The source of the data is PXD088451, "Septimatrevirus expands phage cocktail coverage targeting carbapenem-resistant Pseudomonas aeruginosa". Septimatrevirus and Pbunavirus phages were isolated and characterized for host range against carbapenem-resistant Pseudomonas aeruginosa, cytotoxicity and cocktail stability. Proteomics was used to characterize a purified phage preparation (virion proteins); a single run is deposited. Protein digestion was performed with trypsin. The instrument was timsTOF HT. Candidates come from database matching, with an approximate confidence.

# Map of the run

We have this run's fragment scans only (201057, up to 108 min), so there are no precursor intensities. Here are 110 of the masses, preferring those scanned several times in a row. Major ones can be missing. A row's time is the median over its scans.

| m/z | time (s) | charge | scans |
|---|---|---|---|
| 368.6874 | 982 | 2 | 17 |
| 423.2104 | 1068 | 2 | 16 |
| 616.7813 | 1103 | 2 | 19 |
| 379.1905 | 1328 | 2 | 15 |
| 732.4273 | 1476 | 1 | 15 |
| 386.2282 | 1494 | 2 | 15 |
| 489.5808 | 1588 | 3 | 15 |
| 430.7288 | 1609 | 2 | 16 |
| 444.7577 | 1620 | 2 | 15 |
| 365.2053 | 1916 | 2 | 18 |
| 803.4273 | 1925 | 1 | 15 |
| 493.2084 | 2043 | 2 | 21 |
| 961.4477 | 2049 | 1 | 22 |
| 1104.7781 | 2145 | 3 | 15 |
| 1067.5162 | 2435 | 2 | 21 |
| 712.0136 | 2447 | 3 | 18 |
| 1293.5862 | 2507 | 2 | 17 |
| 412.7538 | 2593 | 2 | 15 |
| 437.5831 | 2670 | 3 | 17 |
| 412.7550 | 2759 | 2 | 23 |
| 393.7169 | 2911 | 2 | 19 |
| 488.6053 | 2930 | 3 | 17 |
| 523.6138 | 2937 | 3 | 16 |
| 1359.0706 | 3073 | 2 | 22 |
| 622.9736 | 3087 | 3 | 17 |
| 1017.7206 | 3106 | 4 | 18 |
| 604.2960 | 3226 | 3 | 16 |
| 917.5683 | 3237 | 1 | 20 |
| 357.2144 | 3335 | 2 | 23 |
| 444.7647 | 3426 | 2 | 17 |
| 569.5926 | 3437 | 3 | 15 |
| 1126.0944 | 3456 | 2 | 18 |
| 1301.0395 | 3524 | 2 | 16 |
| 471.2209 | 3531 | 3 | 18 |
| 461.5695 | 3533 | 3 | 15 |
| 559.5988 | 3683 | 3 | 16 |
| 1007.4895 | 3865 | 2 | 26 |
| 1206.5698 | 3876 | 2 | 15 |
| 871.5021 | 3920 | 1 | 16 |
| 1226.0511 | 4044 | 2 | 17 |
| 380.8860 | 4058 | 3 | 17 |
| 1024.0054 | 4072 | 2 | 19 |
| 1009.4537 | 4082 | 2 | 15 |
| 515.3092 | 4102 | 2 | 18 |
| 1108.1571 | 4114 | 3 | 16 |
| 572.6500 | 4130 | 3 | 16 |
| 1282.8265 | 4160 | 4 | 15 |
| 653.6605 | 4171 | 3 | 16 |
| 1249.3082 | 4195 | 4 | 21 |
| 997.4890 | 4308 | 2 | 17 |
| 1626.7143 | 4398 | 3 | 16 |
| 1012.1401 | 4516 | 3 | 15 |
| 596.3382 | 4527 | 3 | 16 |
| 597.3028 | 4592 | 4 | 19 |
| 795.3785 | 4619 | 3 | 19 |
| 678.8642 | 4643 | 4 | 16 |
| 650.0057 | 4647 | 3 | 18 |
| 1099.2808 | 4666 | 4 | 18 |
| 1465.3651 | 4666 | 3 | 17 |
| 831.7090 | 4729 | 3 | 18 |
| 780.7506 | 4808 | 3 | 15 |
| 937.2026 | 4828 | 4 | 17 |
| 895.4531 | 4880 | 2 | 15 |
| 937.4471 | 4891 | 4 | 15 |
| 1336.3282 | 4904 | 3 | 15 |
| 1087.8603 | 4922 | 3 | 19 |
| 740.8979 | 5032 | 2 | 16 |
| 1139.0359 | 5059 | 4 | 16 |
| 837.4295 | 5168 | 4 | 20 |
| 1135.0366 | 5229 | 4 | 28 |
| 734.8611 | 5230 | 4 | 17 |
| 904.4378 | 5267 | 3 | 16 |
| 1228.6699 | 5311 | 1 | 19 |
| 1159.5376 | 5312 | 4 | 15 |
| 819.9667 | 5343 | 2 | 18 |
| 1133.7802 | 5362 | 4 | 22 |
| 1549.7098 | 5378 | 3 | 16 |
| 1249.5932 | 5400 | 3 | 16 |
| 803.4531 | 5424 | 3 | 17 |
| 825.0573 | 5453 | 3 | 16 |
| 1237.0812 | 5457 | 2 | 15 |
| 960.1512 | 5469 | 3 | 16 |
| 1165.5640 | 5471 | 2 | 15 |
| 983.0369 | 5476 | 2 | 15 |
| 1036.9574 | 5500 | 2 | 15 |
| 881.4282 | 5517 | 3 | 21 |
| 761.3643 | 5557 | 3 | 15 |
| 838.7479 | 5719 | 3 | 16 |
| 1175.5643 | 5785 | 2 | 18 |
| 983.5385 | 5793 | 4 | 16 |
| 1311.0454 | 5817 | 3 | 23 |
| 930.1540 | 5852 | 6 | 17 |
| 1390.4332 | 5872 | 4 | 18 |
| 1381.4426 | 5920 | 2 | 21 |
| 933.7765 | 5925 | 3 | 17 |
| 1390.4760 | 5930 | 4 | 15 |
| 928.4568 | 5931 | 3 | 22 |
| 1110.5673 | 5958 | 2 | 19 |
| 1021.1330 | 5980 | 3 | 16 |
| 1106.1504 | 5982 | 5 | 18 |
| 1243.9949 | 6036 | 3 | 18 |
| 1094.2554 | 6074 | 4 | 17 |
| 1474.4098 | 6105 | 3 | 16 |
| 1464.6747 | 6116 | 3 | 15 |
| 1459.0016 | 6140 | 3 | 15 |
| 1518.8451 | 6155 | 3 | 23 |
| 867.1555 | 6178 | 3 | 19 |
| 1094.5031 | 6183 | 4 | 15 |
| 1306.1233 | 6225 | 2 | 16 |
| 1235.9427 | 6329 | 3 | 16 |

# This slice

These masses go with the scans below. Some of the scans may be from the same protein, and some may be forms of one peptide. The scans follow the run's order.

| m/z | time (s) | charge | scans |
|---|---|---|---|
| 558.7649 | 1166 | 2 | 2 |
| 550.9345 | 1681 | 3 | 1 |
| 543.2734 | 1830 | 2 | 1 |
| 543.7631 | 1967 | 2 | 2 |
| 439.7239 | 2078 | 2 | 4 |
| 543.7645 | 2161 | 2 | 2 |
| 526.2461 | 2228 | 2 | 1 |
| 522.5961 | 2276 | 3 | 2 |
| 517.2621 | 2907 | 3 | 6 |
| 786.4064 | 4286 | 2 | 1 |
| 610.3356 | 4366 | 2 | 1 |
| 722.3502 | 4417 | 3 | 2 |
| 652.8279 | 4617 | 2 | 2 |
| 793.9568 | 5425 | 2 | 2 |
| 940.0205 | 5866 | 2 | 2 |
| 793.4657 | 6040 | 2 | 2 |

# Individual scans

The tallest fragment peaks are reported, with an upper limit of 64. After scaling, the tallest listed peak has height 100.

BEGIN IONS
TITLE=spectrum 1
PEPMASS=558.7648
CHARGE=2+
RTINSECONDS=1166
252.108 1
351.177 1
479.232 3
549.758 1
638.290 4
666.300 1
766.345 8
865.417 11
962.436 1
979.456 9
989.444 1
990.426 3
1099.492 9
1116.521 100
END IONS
Interpreted peaks: b2 (252.108); b3 (351.177); b4 (479.232); parent-H2O^2 (549.758); y5 (638.290); y6 (766.345); y7 (865.417); y8-NH3 (962.436); y8 (979.456); parent (1116.521)
Peptide: HNVQGEYNR (0.99)

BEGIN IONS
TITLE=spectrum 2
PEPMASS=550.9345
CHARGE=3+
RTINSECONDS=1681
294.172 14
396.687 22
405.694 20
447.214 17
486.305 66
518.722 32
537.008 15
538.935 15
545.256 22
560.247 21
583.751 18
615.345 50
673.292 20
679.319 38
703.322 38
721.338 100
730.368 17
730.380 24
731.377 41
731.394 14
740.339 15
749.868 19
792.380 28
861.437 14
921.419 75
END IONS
Interpreted peaks: b2 (294.172); b7^2 (396.687); y4 (486.305); b9^2 (518.722); parent-NH3^3 (545.256); y5 (615.345); b12-H2O^2 (673.292); y12^2 (679.319); b6-H2O (703.322); b6 (721.338); y6 (730.368); b7 (792.380); b8 (921.419)
Peptide: RHPSQDAEDEPTLR (0.90)

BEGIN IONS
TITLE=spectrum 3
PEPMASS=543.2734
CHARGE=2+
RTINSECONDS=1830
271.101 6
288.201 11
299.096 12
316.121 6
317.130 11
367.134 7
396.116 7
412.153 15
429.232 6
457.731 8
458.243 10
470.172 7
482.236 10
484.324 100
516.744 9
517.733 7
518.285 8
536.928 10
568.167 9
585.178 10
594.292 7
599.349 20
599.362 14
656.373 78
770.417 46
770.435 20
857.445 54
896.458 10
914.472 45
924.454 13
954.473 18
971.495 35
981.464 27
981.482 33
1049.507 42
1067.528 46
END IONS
Interpreted peaks: y2 (288.201); b4-NH3 (299.096); b4 (316.121); b5-H2O (412.153); y8^2 (429.232); y9^2 (457.731); b6-NH3 (470.172); y4 (484.324); y5 (599.349); y6 (656.373); y7 (770.417); y8 (857.445); y9-H2O (896.458); y9 (914.472); y10-NH3 (954.473); y10 (971.495)
Peptide: NGGSNGDPVLR (0.99)

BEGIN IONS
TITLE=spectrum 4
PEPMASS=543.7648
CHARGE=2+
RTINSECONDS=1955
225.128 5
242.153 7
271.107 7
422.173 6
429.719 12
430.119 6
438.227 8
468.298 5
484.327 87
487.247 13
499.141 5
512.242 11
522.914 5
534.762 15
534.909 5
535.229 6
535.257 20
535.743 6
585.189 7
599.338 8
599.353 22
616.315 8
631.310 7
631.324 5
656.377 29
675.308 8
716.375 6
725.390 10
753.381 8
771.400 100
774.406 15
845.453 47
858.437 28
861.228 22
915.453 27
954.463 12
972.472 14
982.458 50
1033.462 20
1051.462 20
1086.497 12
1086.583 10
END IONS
Relative to scan 3, the neutral mass is about 0.98 Da heavier. Shared peaks include scan 3's y4, y5 and y6. Shifted by that mass, divided by the ion's charge: scan 3's y7 to 771.400, y8 to 858.437, y8^2 to 429.719, y9 to 915.453, y10 to 972.472.
Interpreted peaks: y8^2 (429.719); y4 (484.327); parent-H2O^2 (534.762); parent-NH3^2 (535.257); b7-H2O (585.189); y5 (599.353); y6 (656.377); y7-H2O (753.381); y7 (771.400); y8 (858.437); y9 (915.453); y10-H2O (954.463); y10 (972.472)
Peptide: NGGSN[Deamidated]GDPVLR (0.99)

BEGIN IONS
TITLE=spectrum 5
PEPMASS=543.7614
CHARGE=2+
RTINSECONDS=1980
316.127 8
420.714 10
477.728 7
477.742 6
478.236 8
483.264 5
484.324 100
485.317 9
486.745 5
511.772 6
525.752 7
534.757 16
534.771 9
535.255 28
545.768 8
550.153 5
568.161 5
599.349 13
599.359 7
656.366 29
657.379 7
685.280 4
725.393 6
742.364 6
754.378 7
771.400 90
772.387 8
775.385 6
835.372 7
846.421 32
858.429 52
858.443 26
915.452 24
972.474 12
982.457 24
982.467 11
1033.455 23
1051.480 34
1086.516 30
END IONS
The same precursor as scan 4 and at about the same time. The peaks in common include scan 4's y4, y5, y6, y7, y8, y9 and y10.
Interpreted peaks: b4 (316.127); y8-H2O^2 (420.714); y10-H2O^2 (477.742); y4 (484.324); y10^2 (486.745); parent-H2O^2 (534.757); parent-NH3^2 (535.255); y5 (599.349); y6 (656.366); y7-NH3 (754.378); y7 (771.400); y8 (858.429); y9 (915.452); y10 (972.474); parent (1086.516)
Peptide: NGGSN[Deamidated]GDPVLR (0.99)

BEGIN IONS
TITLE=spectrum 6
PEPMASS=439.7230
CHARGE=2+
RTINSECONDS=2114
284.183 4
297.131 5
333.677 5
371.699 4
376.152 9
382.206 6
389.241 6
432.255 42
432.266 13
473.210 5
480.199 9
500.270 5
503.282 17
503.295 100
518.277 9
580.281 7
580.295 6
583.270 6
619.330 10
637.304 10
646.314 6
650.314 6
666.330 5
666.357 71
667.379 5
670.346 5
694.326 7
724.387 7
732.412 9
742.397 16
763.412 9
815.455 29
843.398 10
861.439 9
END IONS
Interpreted peaks: y6^2 (333.677); b3 (376.152); y7^2 (382.206); y4 (432.255); y5 (503.295); y6 (666.357); y7 (763.412)
Peptide: DPYAGSLR (0.95)

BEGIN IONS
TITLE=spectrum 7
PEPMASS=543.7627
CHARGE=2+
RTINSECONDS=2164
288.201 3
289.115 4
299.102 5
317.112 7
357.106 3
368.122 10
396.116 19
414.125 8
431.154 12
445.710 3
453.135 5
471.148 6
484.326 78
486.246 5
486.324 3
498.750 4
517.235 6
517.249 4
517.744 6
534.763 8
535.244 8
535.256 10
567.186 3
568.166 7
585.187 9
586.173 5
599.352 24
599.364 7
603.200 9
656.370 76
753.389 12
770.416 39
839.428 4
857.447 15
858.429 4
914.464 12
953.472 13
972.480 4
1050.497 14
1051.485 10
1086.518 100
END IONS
Same precursor as scan 5, but 3 min later. A modification may sit on another residue here, which would move the fragments between the two sites. The peaks in common include scan 5's y4, y5 and y6.
Interpreted peaks: y2 (288.201); a4 (289.115); b4-H2O (299.102); b4 (317.112); b5-NH3 (414.125); b5 (431.154); b6-NH3 (471.148); y4 (484.326); y10^2 (486.246); parent-H2O^2 (534.763); parent-NH3^2 (535.244); b7-H2O (585.187); b7-NH3 (586.173); y5 (599.352); b7 (603.200); y6 (656.370); y7-NH3 (753.389); y7 (770.416); y8-H2O (839.428); y8 (857.447); y9 (914.464); y10-H2O (953.472); parent (1086.518)
Peptide: N[Deamidated]GGSNGDPVLR (0.90)

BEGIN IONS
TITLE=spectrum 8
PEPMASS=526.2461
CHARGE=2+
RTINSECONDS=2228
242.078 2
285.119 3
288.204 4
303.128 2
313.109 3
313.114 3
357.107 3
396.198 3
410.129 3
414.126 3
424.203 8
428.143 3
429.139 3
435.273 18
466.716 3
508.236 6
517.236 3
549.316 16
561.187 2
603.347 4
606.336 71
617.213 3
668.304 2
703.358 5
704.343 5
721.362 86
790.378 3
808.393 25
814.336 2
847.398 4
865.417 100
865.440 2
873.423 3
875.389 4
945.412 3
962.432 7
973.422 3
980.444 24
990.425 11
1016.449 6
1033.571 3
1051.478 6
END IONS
Interpreted peaks: y2 (288.204); b4-H2O (313.114); y8-H2O^2 (424.203); b5-H2O (428.143); y3 (435.273); parent-H2O^2 (517.236); y4 (549.316); y5 (606.336); b7 (617.213); y6-H2O (703.358); y6-NH3 (704.343); y6 (721.362); y7-H2O (790.378); y7 (808.393); y8-H2O (847.398); y8 (865.417); y9-H2O (962.432); y9 (980.444); parent (1051.478)
Peptide: ADGSDGNFIR (0.99)

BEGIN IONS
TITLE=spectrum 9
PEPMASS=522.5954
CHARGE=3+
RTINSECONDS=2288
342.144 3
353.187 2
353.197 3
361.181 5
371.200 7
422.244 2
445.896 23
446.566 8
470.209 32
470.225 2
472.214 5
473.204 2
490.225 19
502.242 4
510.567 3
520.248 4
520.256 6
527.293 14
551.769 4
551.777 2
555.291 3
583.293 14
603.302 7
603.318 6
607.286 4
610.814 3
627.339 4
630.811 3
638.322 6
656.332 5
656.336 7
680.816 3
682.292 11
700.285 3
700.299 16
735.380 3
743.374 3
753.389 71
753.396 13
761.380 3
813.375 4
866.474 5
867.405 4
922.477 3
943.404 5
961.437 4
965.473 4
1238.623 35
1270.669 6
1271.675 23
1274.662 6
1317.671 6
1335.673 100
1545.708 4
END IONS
Interpreted peaks: y3-H2O (353.197); y3 (371.200); y12^3 (445.896); internal PPM[Oxidation]Q (470.209); internal PEGVH (520.248); y5 (527.293); internal PPM[Oxidation]QL (583.293); internal PEGVHS (607.286); y11-H2O^2 (610.814); y6-H2O (638.322); y6 (656.336); b6-H2O (682.292); b6 (700.299); y7-H2O (735.380); y7 (753.389); b7 (813.375); y8 (866.474); y11 (1238.623); y12-CH4SO (1271.675); y12-H2O (1317.671); y12 (1335.673)
Peptide: ETPPM[Oxidation]QLPEGVHSK (0.95); ETPP[Oxidation]MQLPEGVHSK (0.05)
The doubt is over which residue is modified.

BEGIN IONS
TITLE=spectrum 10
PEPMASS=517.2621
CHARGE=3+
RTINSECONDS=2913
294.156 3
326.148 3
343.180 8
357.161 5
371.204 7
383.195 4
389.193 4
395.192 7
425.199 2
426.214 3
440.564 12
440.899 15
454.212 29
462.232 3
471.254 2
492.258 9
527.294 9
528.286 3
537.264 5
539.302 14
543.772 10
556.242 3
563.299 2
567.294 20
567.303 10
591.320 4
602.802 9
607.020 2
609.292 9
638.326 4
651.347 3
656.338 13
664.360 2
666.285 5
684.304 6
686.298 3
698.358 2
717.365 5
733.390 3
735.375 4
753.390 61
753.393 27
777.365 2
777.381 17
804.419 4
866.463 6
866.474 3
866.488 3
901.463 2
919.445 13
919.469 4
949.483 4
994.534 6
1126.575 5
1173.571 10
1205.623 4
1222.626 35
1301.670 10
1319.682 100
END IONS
Compared with scan 9, this peptide measures about 16.00 Da lighter. Recurring here: scan 9's y3, y5, y6, y7 and y8. Shifted by that mass, divided by the ion's charge: scan 9's b6 to 684.304, y11 to 1222.626, y12 to 1319.682, y12^3 to 440.564.
Interpreted peaks: internal GVH (294.156); internal PMQ (357.161); y3 (371.204); internal PEGV (383.195); b4 (425.199); y12^3 (440.564); y12^3 M+1 (440.899); internal PPMQ (454.212); y5 (527.294); b5 (556.242); internal PPMQL (567.294); y6-H2O (638.326); y6 (656.338); b6-H2O (666.285); b6 (684.304); y7-H2O (735.375); y7 (753.390); y8 (866.474); y9 (994.534); y11 (1222.626); y12-H2O (1301.670); y12 (1319.682)
Peptide: ETPPMQLPEGVHSK (0.99)

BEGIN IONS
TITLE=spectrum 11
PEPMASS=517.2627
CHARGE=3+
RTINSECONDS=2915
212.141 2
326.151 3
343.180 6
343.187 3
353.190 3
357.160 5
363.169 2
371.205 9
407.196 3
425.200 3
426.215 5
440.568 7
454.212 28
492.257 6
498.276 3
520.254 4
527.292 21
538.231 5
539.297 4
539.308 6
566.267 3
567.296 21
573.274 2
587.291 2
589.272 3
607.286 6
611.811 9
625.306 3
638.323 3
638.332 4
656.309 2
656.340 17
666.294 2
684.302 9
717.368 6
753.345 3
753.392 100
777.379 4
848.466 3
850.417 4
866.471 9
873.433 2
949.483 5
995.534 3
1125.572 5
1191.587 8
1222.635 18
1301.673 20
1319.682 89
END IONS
Same precursor as scan 10 and at about the same time. The peaks in common include that scan's y3, y5, y6, y7, y8, y11, y12 and y12^3.
Interpreted peaks: internal PPM (326.151); y3-H2O (353.190); internal PMQ (357.160); y3 (371.205); b4-H2O (407.196); b4 (425.200); y12^3 (440.568); internal PPMQ (454.212); internal PEGVH (520.254); y5 (527.292); b5-H2O (538.231); internal PPMQL (567.296); internal PEGVHS (607.286); y11^2 (611.811); y6-H2O (638.323); a6 (656.309); y6 (656.340); b6-H2O (666.294); b6 (684.302); y7 (753.392); y8-H2O (848.466); y8 (866.471); y10 (1125.572); y11 (1222.635); y12-H2O (1301.673); y12 (1319.682)
Peptide: ETPPMQLPEGVHSK (0.99)

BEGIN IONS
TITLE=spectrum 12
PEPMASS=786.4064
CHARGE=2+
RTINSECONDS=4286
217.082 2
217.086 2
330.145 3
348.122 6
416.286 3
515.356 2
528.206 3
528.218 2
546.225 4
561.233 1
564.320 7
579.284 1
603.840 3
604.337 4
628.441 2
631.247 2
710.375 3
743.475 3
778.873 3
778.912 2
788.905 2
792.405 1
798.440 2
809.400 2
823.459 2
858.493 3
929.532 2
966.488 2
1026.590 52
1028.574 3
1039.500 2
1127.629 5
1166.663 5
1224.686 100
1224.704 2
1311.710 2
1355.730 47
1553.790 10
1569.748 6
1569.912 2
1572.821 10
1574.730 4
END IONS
Interpreted peaks: b2 (217.082); b3 (348.122); y4 (416.286); y5 (515.356); b5-H2O (528.218); b5 (546.225); y11^2 (564.320); y12-H2O^2 (603.840); y12-NH3^2 (604.337); y6 (628.441); y7 (743.475); y8 (858.493); y9 (929.532); y10 (1026.590); y11 (1127.629); y12 (1224.686); y13 (1355.730)
Peptide: SEMPTPADDLVVIGK (0.99)

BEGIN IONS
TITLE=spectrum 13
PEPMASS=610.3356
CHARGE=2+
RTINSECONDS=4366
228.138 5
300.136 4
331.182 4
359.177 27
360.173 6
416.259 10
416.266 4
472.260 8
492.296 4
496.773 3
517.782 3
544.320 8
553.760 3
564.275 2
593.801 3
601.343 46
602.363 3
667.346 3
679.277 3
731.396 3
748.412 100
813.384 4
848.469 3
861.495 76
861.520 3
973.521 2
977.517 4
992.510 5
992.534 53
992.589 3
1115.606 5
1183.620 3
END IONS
Interpreted peaks: b2 (228.138); a3 (331.182); b3 (359.177); y4 (416.259); b4 (472.260); y9^2 (496.773); y5 (544.320); y6 (601.343); y7-NH3 (731.396); y7 (748.412); y8 (861.495); y9 (992.534)
Peptide: NLMIFGQGAIR (0.99)

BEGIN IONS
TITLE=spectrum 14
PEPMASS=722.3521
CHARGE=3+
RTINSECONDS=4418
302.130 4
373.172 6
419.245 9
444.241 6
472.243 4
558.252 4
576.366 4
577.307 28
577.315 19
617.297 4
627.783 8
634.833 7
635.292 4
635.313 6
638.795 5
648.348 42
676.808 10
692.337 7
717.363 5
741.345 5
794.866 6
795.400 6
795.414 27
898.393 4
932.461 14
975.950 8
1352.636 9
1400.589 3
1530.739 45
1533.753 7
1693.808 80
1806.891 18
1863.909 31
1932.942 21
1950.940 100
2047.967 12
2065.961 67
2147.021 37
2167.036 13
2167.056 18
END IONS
Interpreted peaks: b3 (302.130); internal DSGL (373.172); y3 (419.245); b5 (472.243); y5 (577.307); b6-H2O (617.297); y11^2 (634.833); b11^2 (635.292); b6 (635.313); y6 (648.348); b12-H2O^2 (676.808); y12^2 (692.337); b14^2 (794.866); y7 (795.414); y16^2 (932.461); b12-H2O (1352.636); y13 (1530.739); y14 (1693.808); y15 (1806.891); y16 (1863.909); y17-H2O (1932.942); y17 (1950.940); y18-H2O (2047.967); y18 (2065.961)
Peptide: VDSGLYFDRDTTFAGTPFR (0.99)

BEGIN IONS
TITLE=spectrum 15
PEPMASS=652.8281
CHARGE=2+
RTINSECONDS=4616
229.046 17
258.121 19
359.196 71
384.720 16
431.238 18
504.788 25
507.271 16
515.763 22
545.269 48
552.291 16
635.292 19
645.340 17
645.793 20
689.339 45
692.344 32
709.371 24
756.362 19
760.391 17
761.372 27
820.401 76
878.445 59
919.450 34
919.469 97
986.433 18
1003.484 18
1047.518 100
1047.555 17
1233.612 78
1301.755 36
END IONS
Interpreted peaks: b2 (258.121); y3 (359.196); y8-NH3^2 (515.763); y4 (545.269); y5 (692.344); b6 (760.391); y6 (820.401); y7 (919.469); y8 (1047.518); y9 (1233.612)
Peptide: AWQVQFWPDK (0.99)

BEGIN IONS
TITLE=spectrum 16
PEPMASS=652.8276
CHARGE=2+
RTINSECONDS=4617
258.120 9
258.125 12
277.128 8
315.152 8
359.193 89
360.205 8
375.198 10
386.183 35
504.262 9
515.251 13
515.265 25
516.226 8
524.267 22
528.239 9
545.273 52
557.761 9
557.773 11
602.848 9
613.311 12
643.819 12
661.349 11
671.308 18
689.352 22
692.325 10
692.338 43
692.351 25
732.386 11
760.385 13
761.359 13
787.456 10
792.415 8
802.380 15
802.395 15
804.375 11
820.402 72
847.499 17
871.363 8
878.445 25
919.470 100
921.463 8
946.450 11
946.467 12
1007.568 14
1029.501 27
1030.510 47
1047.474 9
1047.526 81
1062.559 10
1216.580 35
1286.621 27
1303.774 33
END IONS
Same precursor as scan 15 and at about the same time. The peaks in common include that scan's b2, b6, y3, y4, y5, y6, y7 and y8.
Interpreted peaks: b2 (258.125); y3 (359.193); b3 (386.183); y8-H2O^2 (515.265); y8^2 (524.267); y4 (545.273); b5 (613.311); parent-H2O^2 (643.819); y5 (692.338); a6 (732.386); b6 (760.385); y6-H2O (802.395); y6 (820.402); y7 (919.470); b7 (946.450); y8-NH3 (1030.510); y8 (1047.526); y9-NH3 (1216.580)
Peptide: AWQVQFWPDK (0.99)

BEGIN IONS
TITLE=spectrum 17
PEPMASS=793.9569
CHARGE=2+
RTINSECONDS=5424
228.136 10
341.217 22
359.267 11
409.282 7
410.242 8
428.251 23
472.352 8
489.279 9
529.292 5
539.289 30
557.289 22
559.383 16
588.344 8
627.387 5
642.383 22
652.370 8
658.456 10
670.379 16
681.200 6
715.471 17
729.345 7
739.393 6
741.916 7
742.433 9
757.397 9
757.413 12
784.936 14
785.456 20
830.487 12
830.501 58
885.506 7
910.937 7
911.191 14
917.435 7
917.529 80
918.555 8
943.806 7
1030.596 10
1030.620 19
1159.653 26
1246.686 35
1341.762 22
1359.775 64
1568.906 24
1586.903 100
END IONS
Interpreted peaks: b2 (228.136); b3 (341.217); y3 (359.267); b4-H2O (410.242); b4 (428.251); y4 (472.352); b5-H2O (539.289); b5 (557.289); y5 (559.383); a6 (642.383); b6-H2O (652.370); y6 (658.456); b6 (670.379); y7 (715.471); b7-H2O (739.393); b7 (757.413); parent-H2O^2 (784.936); y8 (830.501); y9 (917.529); y10 (1030.620); y11 (1159.653); y12 (1246.686); y13-H2O (1341.762); y13 (1359.775); parent (1586.903)
Peptide: NLLSELSN[Deamidated]GVSLIVK (0.99)

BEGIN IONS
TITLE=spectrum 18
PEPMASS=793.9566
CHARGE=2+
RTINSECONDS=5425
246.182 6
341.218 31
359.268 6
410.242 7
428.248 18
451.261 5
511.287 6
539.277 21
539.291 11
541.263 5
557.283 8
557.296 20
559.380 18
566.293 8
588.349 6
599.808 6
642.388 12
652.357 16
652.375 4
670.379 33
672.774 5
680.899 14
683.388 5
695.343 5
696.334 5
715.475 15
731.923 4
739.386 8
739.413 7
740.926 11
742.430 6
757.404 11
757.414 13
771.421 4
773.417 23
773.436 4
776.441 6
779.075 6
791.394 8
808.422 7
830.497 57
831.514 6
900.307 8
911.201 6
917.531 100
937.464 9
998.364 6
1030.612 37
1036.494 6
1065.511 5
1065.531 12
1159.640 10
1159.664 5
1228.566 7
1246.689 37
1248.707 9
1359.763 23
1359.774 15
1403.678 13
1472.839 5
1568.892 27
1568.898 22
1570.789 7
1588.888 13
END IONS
Same precursor as scan 17 and at about the same time. The peaks in common include that scan's y5, y7, y8, y9, y10, y11, y12 and y13.
Interpreted peaks: y2 (246.182); b3 (341.218); y3 (359.268); b4-H2O (410.242); b4 (428.248); b5-H2O (539.277); b5 (557.296); y5 (559.380); b6-H2O (652.375); b6 (670.379); y7 (715.475); b7-H2O (739.386); b7 (757.404); y8 (830.497); y9 (917.531); y10 (1030.612); y11 (1159.664); y12 (1246.689); y13 (1359.774); y14 (1472.839)
Peptide: NLLSELSN[Deamidated]GVSLIVK (0.99)

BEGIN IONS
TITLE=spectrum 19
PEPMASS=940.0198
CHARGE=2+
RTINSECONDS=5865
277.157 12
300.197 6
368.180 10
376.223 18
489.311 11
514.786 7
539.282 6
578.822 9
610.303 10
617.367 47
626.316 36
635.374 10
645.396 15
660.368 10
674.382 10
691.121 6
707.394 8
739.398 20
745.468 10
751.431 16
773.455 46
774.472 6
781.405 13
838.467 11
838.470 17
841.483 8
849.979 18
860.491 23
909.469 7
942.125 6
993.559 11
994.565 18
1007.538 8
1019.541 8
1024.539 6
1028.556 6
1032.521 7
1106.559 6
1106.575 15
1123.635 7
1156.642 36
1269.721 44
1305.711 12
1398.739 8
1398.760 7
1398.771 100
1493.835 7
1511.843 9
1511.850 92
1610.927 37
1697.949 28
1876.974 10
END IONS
Interpreted peaks: b2 (277.157); y3 (368.180); b3 (376.223); b4 (489.311); internal PAQLE (539.282); y5 (610.303); b5 (617.367); b6 (674.382); b7 (773.455); b8 (860.491); y9 (1019.541); y10 (1106.575); b11 (1156.642); b12 (1269.721); b13 (1398.760); b14-H2O (1493.835); b14 (1511.850); b15 (1610.927); b16 (1697.949)
Peptide: YLVLQGVSPAQLELVSY (0.99)

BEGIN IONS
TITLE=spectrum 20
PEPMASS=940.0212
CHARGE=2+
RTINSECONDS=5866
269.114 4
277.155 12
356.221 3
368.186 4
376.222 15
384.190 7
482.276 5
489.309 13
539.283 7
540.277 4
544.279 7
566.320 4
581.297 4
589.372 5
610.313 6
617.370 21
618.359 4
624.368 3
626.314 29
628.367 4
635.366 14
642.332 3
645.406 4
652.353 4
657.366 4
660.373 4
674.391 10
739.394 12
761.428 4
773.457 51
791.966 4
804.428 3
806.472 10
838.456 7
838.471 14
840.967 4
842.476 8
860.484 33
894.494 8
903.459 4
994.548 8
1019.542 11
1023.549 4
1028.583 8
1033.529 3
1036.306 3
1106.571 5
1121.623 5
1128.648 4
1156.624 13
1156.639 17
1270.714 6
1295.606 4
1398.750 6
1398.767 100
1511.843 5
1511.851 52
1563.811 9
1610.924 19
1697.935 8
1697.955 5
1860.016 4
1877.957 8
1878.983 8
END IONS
Same precursor as scan 19 and at about the same time. Shared peaks include scan 19's b13, b14, b15, b16, y3, y5, y9 and y10.
Interpreted peaks: y2 (269.114); b2 (277.155); internal LEL (356.221); y3 (368.186); b3 (376.222); internal SPAQ (384.190); b4 (489.309); internal PAQLE (539.283); a5 (589.372); y5 (610.313); b5 (617.370); b6-NH3 (657.366); b6 (674.391); b7 (773.457); b8-H2O (842.476); b8 (860.484); y9 (1019.542); b10 (1028.583); y10 (1106.571); a11 (1128.648); b11 (1156.639); b13 (1398.767); b14 (1511.851); b15 (1610.924); b16 (1697.955)
Peptide: YLVLQGVSPAQLELVSY (0.99)

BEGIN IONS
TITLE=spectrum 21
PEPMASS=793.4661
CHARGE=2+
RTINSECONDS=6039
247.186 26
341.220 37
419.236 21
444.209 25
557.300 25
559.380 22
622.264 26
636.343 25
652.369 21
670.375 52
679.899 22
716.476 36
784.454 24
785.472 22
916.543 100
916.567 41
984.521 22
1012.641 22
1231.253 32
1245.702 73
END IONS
Against scan 18, the neutral mass is about 0.98 Da lighter. The peaks in common include scan 18's b3, b6 and y5. Shifted by that mass: scan 18's y9 to 916.543, y12 to 1245.702.
Interpreted peaks: b3 (341.220); internal ELSN (444.209); y5 (559.380); b6-H2O (652.369); b6 (670.375); y13^2 (679.899); parent-H2O^2 (784.454); y9 (916.543); y12 (1245.702)
Peptide: NLLSELSNGVSLIVK (0.90)

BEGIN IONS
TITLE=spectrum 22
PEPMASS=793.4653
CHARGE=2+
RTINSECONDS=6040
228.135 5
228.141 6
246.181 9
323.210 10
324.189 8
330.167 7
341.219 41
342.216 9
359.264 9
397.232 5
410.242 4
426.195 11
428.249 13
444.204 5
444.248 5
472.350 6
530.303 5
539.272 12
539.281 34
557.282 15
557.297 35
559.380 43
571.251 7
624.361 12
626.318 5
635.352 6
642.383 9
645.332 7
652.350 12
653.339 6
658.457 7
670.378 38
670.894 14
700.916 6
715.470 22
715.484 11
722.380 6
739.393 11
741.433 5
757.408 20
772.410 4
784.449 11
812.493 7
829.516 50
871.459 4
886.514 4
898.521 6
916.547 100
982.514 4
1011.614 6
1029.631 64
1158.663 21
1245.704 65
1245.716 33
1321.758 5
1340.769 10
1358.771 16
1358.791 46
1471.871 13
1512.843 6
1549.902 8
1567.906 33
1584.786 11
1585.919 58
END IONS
Same precursor as scan 21 and at about the same time. Shared peaks include scan 21's b3, b6, y5, y9 and y12.
Interpreted peaks: b2 (228.135); y2 (246.181); b3-H2O (323.210); b3-NH3 (324.189); internal LSE (330.167); b3 (341.219); y3 (359.264); b4-H2O (410.242); b4 (428.249); y4 (472.350); b5-H2O (539.281); b5 (557.297); y5 (559.380); a6 (642.383); y6 (658.457); b6 (670.378); y13-H2O^2 (670.894); y7 (715.470); b7-H2O (739.393); b7 (757.408); parent-H2O^2 (784.449); y8-NH3 (812.493); y8 (829.516); b8 (871.459); y9 (916.547); y10-H2O (1011.614); y10 (1029.631); y11 (1158.663); y12 (1245.704); y13-H2O (1340.769); y13 (1358.791); y14 (1471.871); parent (1585.919)
Peptide: NLLSELSNGVSLIVK (0.99)

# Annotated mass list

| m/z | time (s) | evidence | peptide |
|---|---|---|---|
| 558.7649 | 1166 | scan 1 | HNVQGEYNR |
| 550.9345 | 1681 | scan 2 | RHPSQDAEDEPTLR |
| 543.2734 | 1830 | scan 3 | NGGSNGDPVLR |
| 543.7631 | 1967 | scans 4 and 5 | NGGSN[Deamidated]GDPVLR |
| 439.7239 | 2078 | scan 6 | DPYAGSLR |
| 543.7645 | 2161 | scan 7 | N[Deamidated]GGSNGDPVLR |
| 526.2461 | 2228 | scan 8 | ADGSDGNFIR |
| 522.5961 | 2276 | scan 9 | ETPPM[Oxidation]QLPEGVHSK (site uncertain) |
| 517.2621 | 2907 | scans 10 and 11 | ETPPMQLPEGVHSK |
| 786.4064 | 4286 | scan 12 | SEMPTPADDLVVIGK |
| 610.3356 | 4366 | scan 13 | NLMIFGQGAIR |
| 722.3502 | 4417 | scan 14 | VDSGLYFDRDTTFAGTPFR |
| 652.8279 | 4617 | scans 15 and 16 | AWQVQFWPDK |
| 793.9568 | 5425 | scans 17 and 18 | NLLSELSN[Deamidated]GVSLIVK |
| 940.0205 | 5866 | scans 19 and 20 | YLVLQGVSPAQLELVSY |
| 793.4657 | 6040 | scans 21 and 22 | NLLSELSNGVSLIVK |